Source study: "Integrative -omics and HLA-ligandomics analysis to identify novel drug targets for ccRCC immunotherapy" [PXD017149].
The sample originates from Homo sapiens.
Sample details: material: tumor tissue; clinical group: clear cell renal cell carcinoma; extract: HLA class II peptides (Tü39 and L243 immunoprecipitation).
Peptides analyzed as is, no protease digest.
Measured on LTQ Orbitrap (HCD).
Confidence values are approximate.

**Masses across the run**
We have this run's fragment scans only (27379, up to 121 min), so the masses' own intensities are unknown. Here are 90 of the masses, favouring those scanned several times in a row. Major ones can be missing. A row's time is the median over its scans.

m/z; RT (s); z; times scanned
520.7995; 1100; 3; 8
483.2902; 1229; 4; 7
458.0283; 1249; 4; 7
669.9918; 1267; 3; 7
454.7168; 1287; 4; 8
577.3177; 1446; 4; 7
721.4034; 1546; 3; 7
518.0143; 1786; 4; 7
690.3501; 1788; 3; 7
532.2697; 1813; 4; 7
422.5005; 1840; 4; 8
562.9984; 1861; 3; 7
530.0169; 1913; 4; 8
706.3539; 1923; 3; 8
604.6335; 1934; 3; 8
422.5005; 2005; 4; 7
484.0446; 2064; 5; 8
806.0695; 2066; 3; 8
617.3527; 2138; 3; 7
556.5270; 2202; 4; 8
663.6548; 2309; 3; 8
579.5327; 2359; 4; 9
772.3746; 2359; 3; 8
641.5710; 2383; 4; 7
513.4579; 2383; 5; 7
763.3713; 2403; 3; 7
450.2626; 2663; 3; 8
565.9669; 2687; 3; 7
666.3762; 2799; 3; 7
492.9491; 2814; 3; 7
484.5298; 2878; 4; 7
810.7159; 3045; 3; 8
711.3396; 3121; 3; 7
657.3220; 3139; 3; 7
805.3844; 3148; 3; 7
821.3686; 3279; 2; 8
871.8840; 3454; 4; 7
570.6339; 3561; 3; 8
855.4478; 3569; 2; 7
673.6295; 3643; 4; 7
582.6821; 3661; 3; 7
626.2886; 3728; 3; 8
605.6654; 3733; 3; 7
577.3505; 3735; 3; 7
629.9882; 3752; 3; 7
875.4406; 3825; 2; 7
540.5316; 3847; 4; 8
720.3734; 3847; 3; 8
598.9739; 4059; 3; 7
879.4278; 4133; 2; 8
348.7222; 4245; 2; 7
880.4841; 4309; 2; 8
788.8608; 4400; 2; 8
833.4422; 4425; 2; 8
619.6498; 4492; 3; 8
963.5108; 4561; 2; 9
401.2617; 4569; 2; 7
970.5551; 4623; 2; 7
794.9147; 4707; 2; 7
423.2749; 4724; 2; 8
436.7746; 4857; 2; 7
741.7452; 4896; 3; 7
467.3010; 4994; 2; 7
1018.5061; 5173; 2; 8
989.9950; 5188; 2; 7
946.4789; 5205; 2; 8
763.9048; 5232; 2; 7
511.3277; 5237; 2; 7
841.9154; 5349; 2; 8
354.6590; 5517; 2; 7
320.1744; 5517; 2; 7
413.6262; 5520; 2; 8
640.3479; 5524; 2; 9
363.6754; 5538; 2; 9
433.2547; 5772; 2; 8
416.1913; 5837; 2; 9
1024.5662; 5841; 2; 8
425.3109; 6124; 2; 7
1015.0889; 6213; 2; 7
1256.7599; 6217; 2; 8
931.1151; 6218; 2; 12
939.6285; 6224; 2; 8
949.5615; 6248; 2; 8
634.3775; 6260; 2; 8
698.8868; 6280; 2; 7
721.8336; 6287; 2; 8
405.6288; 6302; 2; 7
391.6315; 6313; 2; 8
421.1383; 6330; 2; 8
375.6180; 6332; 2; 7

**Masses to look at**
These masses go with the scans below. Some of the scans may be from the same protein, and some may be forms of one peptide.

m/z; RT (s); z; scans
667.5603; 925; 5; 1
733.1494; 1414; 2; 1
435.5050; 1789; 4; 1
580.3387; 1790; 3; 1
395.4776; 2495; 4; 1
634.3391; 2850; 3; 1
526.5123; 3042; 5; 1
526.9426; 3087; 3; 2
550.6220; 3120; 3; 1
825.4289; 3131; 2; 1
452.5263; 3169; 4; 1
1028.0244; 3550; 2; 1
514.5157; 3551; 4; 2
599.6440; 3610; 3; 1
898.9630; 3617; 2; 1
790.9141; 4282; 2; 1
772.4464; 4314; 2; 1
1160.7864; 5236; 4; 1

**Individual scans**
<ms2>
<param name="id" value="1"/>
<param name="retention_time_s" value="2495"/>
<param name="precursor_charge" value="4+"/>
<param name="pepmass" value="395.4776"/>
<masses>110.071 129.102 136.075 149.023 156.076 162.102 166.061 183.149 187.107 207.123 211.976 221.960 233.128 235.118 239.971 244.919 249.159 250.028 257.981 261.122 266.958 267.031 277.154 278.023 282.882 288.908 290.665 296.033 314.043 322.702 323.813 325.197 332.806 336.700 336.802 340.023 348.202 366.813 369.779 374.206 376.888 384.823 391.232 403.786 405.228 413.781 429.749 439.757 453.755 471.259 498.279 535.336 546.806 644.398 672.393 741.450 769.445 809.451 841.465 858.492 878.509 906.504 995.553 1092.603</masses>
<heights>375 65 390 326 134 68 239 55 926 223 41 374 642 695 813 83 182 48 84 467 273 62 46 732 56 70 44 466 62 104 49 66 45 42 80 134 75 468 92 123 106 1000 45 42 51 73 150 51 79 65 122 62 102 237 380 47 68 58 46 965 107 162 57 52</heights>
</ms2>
Rank 1: LPYLPHPARPLHPA
Reliability: 0.90
Source protein: Taperin (TPRN, Q4KMQ1)
Assignments:
y2: 187.107
y8: 858.492
y8 2+: 429.749
y9: 995.553
y9 2+: 498.279
y10: 1092.603
y10 2+: 546.806
b3: 374.206
y8-NH3: 841.465
a2: 183.149
internal-PAR: 325.197
internal-LPH: 348.202
internal-PYLP: 471.259
internal-PARPL: 535.336
internal-PARPLH: 672.393
Imm-H: 110.071
Imm-Y: 136.075

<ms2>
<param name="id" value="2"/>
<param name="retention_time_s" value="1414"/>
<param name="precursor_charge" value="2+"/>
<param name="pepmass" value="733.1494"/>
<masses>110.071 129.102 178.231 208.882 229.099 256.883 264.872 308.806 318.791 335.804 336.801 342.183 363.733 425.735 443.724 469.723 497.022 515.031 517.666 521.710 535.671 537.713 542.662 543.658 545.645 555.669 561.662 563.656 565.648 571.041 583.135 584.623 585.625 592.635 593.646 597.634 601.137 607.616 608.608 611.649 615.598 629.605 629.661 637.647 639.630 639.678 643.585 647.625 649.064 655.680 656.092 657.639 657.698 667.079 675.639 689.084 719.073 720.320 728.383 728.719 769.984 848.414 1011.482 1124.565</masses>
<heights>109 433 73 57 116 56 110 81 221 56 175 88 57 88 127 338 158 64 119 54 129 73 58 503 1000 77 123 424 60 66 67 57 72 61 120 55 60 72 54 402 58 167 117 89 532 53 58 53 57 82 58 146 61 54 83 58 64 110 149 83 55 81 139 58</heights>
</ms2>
Rank 1: no reliable match

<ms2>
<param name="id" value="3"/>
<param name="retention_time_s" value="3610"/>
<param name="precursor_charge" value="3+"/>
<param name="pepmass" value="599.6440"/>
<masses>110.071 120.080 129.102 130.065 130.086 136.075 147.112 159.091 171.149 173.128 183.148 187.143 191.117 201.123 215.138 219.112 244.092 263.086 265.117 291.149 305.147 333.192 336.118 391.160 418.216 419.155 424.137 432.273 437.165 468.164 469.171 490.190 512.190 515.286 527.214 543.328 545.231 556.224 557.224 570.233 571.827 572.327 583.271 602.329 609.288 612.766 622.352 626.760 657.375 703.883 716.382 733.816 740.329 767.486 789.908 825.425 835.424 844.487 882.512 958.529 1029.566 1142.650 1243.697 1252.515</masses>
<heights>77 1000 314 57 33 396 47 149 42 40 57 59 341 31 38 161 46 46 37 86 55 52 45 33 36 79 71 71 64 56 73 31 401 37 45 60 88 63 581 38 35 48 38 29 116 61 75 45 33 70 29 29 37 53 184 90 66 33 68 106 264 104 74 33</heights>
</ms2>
Rank 1: FAGDYTIANARKLIDE
Reliability: 0.99
Source protein: Protein XRP2 (RP2, O75695)
Assignments:
y2: 263.086
y7: 844.487
y8: 958.529
y9: 1029.566
y9 2+: 515.286
y10: 1142.650
y10 2+: 571.827
y11: 1243.697
y11 2+: 622.352
y12 2+: 703.883
y14 2+: 789.908
b2: 219.112
b4: 391.160
b15 2+: 825.425
a2: 191.117
internal-TI-CO: 187.143
internal-TI: 215.138
internal-AGD: 244.092
internal-YT: 265.117
internal-GDY: 336.118
internal-GDYT: 437.165
Imm-F: 120.080
Imm-Y: 136.075
y10 2+ isotope: 572.327

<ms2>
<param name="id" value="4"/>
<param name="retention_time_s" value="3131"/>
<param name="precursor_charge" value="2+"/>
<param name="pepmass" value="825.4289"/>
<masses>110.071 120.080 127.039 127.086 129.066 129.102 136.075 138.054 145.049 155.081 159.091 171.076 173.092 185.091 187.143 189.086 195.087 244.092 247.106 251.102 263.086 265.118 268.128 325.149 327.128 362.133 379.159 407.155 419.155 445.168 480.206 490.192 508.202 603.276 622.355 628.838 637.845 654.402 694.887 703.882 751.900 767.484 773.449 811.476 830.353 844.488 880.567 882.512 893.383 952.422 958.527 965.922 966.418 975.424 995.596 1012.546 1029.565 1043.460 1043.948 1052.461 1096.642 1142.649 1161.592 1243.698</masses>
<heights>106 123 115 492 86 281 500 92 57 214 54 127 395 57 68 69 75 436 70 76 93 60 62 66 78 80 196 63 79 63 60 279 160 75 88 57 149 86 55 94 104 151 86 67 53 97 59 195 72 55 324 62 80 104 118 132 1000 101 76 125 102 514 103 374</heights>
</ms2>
Against scan 3, this peptide measures about 147.07 Da lighter. Shared peaks include that scan's y2, y7, y8, y9, y10, y11, y11 2+ and y12 2+. Moved by the same mass, divided by the ion's charge: scan 3's b4 to 244.092 (b3 here), b15 2+ to 751.900 (b14 2+ here).
Rank 1: AGDYTIANARKLIDE
Reliability: 0.99
Source protein: Protein XRP2 (RP2, O75695)
Assignments:
y2: 263.086
y6: 773.449
y7: 844.488
y8: 958.527
y9: 1029.565
y10: 1142.649
y11: 1243.698
y11 2+: 622.355
y12 2+: 703.882
b2: 129.066
b3: 244.092
b4: 407.155
b5: 508.202
b11: 1161.592
b12 2+: 637.845
b14 2+: 751.900
y9-NH3: 1012.546
b5-H2O: 490.192
b6-H2O: 603.276
b12-H2O 2+: 628.838
a4: 379.159
a5: 480.206
internal-YT-H2O: 247.106
internal-YT: 265.118
Imm-Y: 136.075

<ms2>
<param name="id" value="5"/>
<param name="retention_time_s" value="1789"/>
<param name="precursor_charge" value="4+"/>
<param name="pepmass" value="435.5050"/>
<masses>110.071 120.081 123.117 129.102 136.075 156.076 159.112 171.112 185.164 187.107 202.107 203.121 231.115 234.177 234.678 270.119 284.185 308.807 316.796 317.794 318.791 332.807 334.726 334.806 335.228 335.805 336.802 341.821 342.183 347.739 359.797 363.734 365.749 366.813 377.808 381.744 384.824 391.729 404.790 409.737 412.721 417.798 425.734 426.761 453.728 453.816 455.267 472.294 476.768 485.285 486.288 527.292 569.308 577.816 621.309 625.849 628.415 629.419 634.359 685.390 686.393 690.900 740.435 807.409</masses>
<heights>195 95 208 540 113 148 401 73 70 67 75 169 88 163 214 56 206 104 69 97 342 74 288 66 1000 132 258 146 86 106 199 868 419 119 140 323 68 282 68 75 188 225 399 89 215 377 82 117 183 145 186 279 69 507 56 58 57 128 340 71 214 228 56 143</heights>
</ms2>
Rank 1: KMVIITTKSVSRYRG
Reliability: 0.99
Source protein: C-X-C motif chemokine 14 (CXCL14, O95715)
Assignments:
y7 2+: 412.721
y8 2+: 476.768
y9 2+: 527.292
y10 2+: 577.816
y11 2+: 634.359
y12 2+: 690.900
y13 2+: 740.435
b4: 472.294
y5-NH3: 621.309
y7-NH3: 807.409
y10-NH3 2+: 569.308
y11-NH3 2+: 625.849
b3-NH3: 342.183
b4-NH3: 455.267
b5-H2O 2+: 284.185
Imm-Y: 136.075

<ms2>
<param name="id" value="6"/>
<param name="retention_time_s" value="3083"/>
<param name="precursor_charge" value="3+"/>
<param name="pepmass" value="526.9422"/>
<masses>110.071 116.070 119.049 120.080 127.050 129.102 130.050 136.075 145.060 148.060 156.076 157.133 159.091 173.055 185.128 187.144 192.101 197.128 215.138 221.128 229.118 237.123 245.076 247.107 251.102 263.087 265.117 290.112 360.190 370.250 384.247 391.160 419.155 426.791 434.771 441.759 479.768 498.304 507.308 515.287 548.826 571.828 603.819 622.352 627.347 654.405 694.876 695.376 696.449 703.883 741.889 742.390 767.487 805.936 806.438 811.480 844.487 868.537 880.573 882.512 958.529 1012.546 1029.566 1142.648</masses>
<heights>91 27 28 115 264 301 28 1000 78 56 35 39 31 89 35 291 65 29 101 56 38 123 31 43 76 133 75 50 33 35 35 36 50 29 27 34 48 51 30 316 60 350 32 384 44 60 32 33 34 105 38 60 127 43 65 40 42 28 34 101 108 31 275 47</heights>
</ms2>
Against scan 4, the neutral mass is about 71.04 Da lighter. The peaks in common include scan 4's y2, y7, y8, y9, y10, y11 2+ and y12 2+. Moved by the same mass: that scan's b3 to 173.055 (b2 here).
Rank 1: GDYTIANARKLIDE
Reliability: 0.99
Source protein: Protein XRP2 (RP2, O75695)
Assignments:
y1: 148.060
y2: 263.087
y7: 844.487
y8: 958.529
y8 2+: 479.768
y9: 1029.566
y9 2+: 515.287
y10: 1142.648
y10 2+: 571.828
y11 2+: 622.352
y12 2+: 703.883
b2: 173.055
y1-H2O: 130.050
y2-H2O: 245.076
y9-NH3: 1012.546
y12-H2O 2+: 694.876
y12-NH3 2+: 695.376
b4-H2O: 419.155
a2: 145.060
internal-IA-CO: 157.133
internal-IA: 185.128
internal-TI-CO: 187.144
internal-TI-H2O: 197.128
internal-TI: 215.138
internal-ID: 229.118
internal-YT-CO: 237.123
internal-YT-H2O: 247.107
internal-YT: 265.117
Imm-Y: 136.075

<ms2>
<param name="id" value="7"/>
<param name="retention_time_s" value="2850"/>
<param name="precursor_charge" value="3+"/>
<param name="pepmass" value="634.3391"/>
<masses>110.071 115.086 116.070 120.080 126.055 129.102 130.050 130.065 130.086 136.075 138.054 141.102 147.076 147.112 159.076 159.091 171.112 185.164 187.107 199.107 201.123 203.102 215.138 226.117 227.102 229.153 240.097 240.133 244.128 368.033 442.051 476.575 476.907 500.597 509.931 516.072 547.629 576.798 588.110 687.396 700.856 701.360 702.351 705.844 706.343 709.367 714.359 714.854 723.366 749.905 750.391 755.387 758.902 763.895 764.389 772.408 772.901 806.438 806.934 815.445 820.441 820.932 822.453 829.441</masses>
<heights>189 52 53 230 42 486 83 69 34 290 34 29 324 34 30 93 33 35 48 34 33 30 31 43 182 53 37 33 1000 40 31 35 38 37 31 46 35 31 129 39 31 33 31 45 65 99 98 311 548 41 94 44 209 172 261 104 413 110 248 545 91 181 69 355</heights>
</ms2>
Rank 1: QEHTYRVVRFEVIPQ
Reliability: 0.90
Source protein: Transmembrane 9 superfamily member 4 (TM9SF4, Q92544)
Assignments:
y1: 147.076
y2: 244.128
y13 2+: 822.453
b11 2+: 723.366
b12 2+: 772.901
b13 2+: 829.441
y1-NH3: 130.050
y2-H2O: 226.117
y2-NH3: 227.102
b2-H2O: 240.097
b9-NH3 2+: 576.798
b11-H2O 2+: 714.359
b11-NH3 2+: 714.854
b12-H2O 2+: 763.895
b12-NH3 2+: 764.389
b13-H2O 2+: 820.441
b13-NH3 2+: 820.932
Imm-H: 110.071
Imm-F: 120.080
Imm-Y: 136.075

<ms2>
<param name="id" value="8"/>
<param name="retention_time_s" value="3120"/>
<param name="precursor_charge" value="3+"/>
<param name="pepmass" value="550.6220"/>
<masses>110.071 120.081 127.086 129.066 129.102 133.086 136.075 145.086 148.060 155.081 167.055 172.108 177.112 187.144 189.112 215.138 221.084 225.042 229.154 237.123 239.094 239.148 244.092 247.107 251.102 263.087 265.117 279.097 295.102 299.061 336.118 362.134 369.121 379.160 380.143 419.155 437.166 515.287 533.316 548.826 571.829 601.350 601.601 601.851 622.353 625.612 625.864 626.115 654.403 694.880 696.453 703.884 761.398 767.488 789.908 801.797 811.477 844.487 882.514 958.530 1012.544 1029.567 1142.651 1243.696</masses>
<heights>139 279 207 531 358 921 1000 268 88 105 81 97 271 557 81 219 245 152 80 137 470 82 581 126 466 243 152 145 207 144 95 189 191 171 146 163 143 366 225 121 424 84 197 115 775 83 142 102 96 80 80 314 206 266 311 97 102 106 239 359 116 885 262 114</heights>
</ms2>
The same neutral mass as scan 4, in a different charge state and at about the same time. Recurring here: scan 4's y2, y7, y8, y9, y10, y11, y11 2+ and y12 2+.
Rank 1: AGDYTIANARKLIDE
Reliability: 0.99
Source protein: Protein XRP2 (RP2, O75695)
Assignments:
y1: 148.060
y2: 263.087
y7: 844.487
y8: 958.530
y9: 1029.567
y9 2+: 515.287
y10: 1142.651
y10 2+: 571.829
y11: 1243.696
y11 2+: 622.353
y12 2+: 703.884
y13 2+: 761.398
y14 2+: 789.908
b2: 129.066
b3: 244.092
y9-NH3: 1012.544
y12-H2O 2+: 694.880
internal-TI-CO: 187.144
internal-TI: 215.138
internal-YT-CO: 237.123
internal-YT-H2O: 247.107
internal-DY-CO: 251.102
internal-YT: 265.117
internal-DY: 279.097
internal-GDY: 336.118
internal-DYT-H2O: 362.134
internal-DYT: 380.143
internal-GDYT: 437.166
Imm-Y: 136.075

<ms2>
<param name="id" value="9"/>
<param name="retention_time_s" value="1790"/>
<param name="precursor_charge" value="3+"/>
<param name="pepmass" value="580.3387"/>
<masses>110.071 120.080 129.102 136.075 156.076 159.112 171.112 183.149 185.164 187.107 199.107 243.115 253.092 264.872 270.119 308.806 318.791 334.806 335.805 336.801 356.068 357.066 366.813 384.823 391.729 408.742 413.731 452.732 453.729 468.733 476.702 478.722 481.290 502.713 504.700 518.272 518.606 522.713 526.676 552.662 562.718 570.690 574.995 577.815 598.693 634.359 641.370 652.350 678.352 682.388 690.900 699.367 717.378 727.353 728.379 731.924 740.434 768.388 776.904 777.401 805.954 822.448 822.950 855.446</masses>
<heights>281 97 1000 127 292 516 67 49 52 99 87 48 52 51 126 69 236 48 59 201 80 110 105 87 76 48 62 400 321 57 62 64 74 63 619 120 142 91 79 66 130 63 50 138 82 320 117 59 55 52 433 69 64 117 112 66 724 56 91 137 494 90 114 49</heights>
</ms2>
Same neutral mass as scan 5, in a different charge state and at about the same time. The peaks in common include scan 5's y10 2+, y11 2+, y12 2+ and y13 2+.
Rank 1: KMVIITTKSVSRYRG
Reliability: 0.90
Source protein: C-X-C motif chemokine 14 (CXCL14, O95715)
Assignments:
y10 2+: 577.815
y11 2+: 634.359
y12 2+: 690.900
y13 2+: 740.434
y14 2+: 805.954
y12-NH3 2+: 682.388
y13-NH3 2+: 731.924
b2-NH3: 243.115
Imm-Y: 136.075

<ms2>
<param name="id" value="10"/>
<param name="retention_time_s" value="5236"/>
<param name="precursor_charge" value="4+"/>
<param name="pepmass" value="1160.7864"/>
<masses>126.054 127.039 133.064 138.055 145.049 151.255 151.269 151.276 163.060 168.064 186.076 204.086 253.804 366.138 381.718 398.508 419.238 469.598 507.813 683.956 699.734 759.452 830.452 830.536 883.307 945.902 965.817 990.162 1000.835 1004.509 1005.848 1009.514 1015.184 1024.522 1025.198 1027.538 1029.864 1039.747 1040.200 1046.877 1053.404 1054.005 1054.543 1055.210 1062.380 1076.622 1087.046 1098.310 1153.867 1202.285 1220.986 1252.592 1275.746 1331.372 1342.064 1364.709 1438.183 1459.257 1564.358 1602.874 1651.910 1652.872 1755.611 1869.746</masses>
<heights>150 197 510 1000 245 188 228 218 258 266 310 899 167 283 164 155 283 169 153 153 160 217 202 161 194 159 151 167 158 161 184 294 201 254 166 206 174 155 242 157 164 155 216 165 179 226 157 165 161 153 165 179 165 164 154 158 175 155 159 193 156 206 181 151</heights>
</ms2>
Rank 1: not identified

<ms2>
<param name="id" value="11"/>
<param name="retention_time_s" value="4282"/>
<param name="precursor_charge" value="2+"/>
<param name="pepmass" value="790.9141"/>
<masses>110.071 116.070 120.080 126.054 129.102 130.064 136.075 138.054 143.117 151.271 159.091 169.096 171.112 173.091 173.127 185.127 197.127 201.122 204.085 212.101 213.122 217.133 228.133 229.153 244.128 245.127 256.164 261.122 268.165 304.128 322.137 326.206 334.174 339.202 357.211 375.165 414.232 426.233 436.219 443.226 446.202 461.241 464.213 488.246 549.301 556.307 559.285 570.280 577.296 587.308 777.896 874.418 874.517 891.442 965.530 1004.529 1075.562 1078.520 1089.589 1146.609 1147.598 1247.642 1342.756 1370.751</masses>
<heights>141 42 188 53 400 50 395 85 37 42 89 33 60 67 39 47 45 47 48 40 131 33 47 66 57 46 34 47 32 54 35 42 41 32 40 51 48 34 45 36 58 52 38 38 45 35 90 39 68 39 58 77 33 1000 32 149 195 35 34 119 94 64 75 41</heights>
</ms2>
Rank 1: LGYTAAIPFWRNTA
Reliability: 0.99
Source protein: Protein tweety homolog 3 (TTYH3, Q9C0H2)
Assignments:
y4: 461.241
y7: 891.442
y8: 1004.529
y9: 1075.562
y10: 1146.609
y11: 1247.642
b2: 171.112
b3: 334.174
b6: 577.296
y2-H2O: 173.091
y7-NH3: 874.418
b5-H2O: 488.246
b6-H2O: 559.285
a2: 143.117
a6: 549.301
internal-AI: 185.127
internal-PF-CO: 217.133
internal-TAA: 244.128
internal-PF: 245.127
internal-AAI: 256.164
internal-GYT-H2O: 304.128
internal-GYT: 322.137
internal-TAAI: 357.211
internal-PFWR: 587.308
Imm-F: 120.080
Imm-Y: 136.075
Imm-W: 159.091

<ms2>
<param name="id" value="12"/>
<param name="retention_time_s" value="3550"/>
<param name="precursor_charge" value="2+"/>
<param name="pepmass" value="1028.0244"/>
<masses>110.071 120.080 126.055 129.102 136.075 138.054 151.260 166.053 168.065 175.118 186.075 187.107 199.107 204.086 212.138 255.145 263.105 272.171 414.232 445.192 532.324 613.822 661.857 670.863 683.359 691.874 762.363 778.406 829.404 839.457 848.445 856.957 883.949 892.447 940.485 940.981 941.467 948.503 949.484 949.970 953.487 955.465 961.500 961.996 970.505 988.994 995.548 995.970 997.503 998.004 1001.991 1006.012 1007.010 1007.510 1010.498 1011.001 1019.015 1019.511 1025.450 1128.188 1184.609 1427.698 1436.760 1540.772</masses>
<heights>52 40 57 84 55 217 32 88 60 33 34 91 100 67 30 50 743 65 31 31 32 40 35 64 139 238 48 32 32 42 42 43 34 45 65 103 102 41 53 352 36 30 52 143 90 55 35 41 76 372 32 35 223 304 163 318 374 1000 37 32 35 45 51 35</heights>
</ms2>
Rank 1: DVETIDRFNNYRLFPR
Reliability: 0.90
Source protein: ERO1-like protein alpha (ERO1A, Q96HE7)
Assignments:
y1: 175.118
y2: 272.171
y4: 532.324
y9 2+: 613.822
y10 2+: 691.874
y15 2+: 970.505
b4: 445.192
b7: 829.404
b12 2+: 762.363
b14 2+: 892.447
y2-NH3: 255.145
y7-NH3: 948.503
y10-NH3 2+: 683.359
y15-H2O 2+: 961.500
y15-NH3 2+: 961.996
a2: 187.107
precursor-H2O 2+: 1019.015
precursor-NH3 2+: 1019.511
Imm-F: 120.080
Imm-Y: 136.075

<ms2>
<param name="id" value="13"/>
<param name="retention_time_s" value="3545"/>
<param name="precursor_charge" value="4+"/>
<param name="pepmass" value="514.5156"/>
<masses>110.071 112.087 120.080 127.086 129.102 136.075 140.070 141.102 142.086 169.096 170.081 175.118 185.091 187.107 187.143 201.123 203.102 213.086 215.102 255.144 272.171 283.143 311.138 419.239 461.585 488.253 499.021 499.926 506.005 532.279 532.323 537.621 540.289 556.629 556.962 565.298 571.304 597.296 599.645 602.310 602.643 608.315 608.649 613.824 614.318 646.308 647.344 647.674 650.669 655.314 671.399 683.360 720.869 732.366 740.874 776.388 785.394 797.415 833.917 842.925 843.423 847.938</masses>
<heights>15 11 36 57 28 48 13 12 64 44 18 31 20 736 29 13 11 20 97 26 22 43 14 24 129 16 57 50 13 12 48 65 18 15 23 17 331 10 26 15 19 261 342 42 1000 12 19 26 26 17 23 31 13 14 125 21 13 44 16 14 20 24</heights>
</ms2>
The same neutral mass as scan 12, in a different charge state and at about the same time. Shared peaks include that scan's y1, y2, y4 and y9 2+.
Rank 1: DVETIDRFNNYRLFPR
Reliability: 0.99
Source protein: ERO1-like protein alpha (ERO1A, Q96HE7)
Assignments:
y1: 175.118
y2: 272.171
y3: 419.239
y4: 532.323
y8 2+: 540.289
y9 2+: 613.824
y10 3+: 461.585
y11 3+: 499.926
y12 3+: 537.621
y13 3+: 571.304
y14 3+: 614.318
y15 3+: 647.344
b2: 215.102
y2-NH3: 255.144
y5-NH3: 671.399
y10-NH3 2+: 683.360
y11-NH3 2+: 740.874
y12-NH3 2+: 797.415
y13-NH3 2+: 847.938
a2: 187.107
Imm-R-NH3: 112.087
Imm-F: 120.080
Imm-Y: 136.075
y15 3+ isotope: 647.674

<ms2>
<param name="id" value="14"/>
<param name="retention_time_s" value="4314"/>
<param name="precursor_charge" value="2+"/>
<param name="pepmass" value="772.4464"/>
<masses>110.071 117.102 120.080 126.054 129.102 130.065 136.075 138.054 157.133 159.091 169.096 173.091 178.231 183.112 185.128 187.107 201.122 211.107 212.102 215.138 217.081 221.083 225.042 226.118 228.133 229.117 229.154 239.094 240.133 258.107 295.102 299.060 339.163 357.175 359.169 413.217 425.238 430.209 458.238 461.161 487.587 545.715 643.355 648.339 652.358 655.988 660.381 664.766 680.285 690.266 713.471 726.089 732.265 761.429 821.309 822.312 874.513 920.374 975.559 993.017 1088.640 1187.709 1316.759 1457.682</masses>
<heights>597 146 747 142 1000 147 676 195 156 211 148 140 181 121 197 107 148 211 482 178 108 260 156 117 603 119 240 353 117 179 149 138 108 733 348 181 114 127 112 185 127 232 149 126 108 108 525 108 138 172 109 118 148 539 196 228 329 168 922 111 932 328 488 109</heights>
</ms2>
Rank 1: VQEVLTITPFQRL
Reliability: 0.99
Source protein: Complement component C6 (C6, P13671)
Assignments:
y5: 660.381
y6: 761.429
y7: 874.513
y8: 975.559
y9: 1088.640
y10: 1187.709
y11: 1316.759
b2: 228.133
b3: 357.175
y5-NH3: 643.355
b2-NH3: 211.107
b3-H2O: 339.163
b6-H2O: 652.358
Imm-F: 120.080

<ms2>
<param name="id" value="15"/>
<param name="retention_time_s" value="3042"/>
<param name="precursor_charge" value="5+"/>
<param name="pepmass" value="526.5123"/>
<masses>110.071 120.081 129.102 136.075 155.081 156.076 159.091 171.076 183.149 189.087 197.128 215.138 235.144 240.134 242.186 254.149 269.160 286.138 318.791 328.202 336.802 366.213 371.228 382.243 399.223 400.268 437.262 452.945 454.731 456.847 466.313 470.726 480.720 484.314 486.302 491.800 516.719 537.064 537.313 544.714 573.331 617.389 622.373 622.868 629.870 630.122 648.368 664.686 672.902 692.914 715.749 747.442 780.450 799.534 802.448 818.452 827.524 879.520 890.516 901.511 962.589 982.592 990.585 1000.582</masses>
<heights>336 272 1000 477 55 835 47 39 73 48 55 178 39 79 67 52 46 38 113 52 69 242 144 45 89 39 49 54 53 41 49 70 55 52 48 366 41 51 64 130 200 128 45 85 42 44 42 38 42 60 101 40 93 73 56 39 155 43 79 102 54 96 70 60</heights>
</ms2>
Rank 1: IKELPGVKKYEVVYPIRLHPLH
Reliability: 0.90
Source protein: Disintegrin and metalloproteinase domain-containing protein 28 (ADAM28, Q9UKQ2)
Assignments:
y1: 156.076
y2: 269.160
y3: 366.213
y8: 982.592
y8 2+: 491.800
y8 3+: 328.202
y9 2+: 573.331
y10 2+: 622.868
y13 2+: 818.452
y18 3+: 715.749
b2: 242.186
b3: 371.228
b4: 484.314
b12 2+: 692.914
internal-PG: 155.081
internal-PGV: 254.149
internal-PGVK: 382.243
internal-PIRLH: 617.389
Imm-H: 110.071
Imm-Y: 136.075

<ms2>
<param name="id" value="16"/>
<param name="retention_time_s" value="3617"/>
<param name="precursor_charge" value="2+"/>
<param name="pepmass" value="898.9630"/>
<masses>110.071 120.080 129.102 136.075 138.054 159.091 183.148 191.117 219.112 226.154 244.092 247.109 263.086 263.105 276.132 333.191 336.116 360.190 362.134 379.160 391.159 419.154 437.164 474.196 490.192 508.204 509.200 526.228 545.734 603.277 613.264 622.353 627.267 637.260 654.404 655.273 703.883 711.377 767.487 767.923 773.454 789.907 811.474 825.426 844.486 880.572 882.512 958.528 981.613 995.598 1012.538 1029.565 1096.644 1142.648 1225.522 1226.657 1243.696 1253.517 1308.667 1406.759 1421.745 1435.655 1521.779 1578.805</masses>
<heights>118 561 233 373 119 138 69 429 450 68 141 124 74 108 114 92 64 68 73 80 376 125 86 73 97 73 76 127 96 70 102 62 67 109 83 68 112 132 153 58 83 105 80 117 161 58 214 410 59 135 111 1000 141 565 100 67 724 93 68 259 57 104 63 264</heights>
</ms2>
Same neutral mass as scan 3, in a different charge state and at about the same time. Shared peaks include scan 3's y7, y8, y9, y10, y11, y11 2+, y12 2+ and y14 2+.
Rank 1: FAGDYTIANARKLIDE
Reliability: 0.99
Source protein: Protein XRP2 (RP2, O75695)
Assignments:
y2: 263.086
y6: 773.454
y7: 844.486
y8: 958.528
y9: 1029.565
y10: 1142.648
y11: 1243.696
y11 2+: 622.353
y12: 1406.759
y12 2+: 703.883
y13: 1521.779
y14: 1578.805
y14 2+: 789.907
b2: 219.112
b3: 276.132
b4: 391.159
b6: 655.273
b12: 1308.667
b13: 1421.745
b13 2+: 711.377
b14 2+: 767.923
b15 2+: 825.426
y9-NH3: 1012.538
b6-H2O: 637.260
a2: 191.117
internal-AGD: 244.092
internal-GDY: 336.116
internal-GDYT: 437.164
Imm-F: 120.080
Imm-Y: 136.075

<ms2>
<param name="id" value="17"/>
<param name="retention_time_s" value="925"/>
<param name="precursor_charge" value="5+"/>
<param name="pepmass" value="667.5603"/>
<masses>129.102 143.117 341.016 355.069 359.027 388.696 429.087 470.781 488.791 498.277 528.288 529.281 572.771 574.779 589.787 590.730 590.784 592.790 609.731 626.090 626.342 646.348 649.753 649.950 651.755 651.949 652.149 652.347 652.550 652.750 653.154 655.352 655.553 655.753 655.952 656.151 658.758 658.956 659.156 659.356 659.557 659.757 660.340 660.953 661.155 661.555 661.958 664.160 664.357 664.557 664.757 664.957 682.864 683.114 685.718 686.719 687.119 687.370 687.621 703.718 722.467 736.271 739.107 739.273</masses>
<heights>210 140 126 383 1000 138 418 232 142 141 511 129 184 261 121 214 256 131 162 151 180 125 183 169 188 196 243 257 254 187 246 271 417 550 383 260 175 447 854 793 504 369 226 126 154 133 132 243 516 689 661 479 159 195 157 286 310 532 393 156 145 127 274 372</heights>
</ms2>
Rank 1: no peptide assigned

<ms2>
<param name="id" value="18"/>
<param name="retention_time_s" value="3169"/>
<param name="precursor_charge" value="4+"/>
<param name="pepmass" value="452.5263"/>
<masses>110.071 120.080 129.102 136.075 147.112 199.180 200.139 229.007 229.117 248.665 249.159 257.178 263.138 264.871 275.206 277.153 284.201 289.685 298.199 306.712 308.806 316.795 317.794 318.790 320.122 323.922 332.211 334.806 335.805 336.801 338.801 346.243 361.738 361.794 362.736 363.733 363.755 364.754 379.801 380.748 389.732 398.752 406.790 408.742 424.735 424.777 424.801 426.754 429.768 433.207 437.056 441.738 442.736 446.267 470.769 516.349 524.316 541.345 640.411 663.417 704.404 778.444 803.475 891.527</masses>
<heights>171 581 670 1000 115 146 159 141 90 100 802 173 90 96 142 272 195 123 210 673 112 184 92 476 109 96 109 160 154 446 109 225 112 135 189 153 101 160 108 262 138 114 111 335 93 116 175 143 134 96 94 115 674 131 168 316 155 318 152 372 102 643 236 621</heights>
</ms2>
Rank 1: KKGNLVYIIDFGLAKK
Reliability: 0.99
Source protein: Casein kinase I isoform delta (CSNK1D, P48730) (or a close relative)
Assignments:
y1: 147.112
y2: 275.206
y3: 346.243
y5: 516.349
y6: 663.417
y6 2+: 332.211
y7: 778.444
y8: 891.527
y8 2+: 446.267
b2 2+: 129.102
b5: 541.345
b6: 640.411
b7: 803.475
b5-NH3: 524.316
internal-DFG: 320.122
internal-IDFG: 433.207
Imm-F: 120.080
Imm-Y: 136.075

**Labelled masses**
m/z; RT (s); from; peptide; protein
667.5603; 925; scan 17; unassigned; -
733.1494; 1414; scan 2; unassigned; -
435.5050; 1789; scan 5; KMVIITTKSVSRYRG; CXCL14
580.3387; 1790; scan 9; KMVIITTKSVSRYRG; CXCL14
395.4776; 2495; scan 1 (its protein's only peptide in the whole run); LPYLPHPARPLHPA; TPRN (rests on one peptide)
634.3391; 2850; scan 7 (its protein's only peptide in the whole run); QEHTYRVVRFEVIPQ; TM9SF4 (rests on one peptide)
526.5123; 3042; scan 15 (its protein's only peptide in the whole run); IKELPGVKKYEVVYPIRLHPLH; ADAM28 (rests on one peptide)
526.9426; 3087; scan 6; GDYTIANARKLIDE; RP2
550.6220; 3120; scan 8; AGDYTIANARKLIDE; RP2
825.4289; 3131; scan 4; AGDYTIANARKLIDE; RP2
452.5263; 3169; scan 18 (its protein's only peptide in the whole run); KKGNLVYIIDFGLAKK; CSNK1D (or a close relative) (rests on one peptide)
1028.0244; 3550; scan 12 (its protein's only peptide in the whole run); DVETIDRFNNYRLFPR; ERO1A (rests on one peptide)
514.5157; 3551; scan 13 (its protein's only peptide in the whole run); DVETIDRFNNYRLFPR; ERO1A (rests on one peptide)
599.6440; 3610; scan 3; FAGDYTIANARKLIDE; RP2
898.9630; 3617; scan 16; FAGDYTIANARKLIDE; RP2
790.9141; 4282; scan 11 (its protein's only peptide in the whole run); LGYTAAIPFWRNTA; TTYH3 (rests on one peptide)
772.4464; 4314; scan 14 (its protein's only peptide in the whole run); VQEVLTITPFQRL; C6 (rests on one peptide)
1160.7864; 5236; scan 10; unassigned; -

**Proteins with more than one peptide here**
- Scans 3, 4, 6, 8 and 16: 3 peptides of Protein XRP2 (RP2, O75695). These scans cover residues 241-256 of its 350 residues.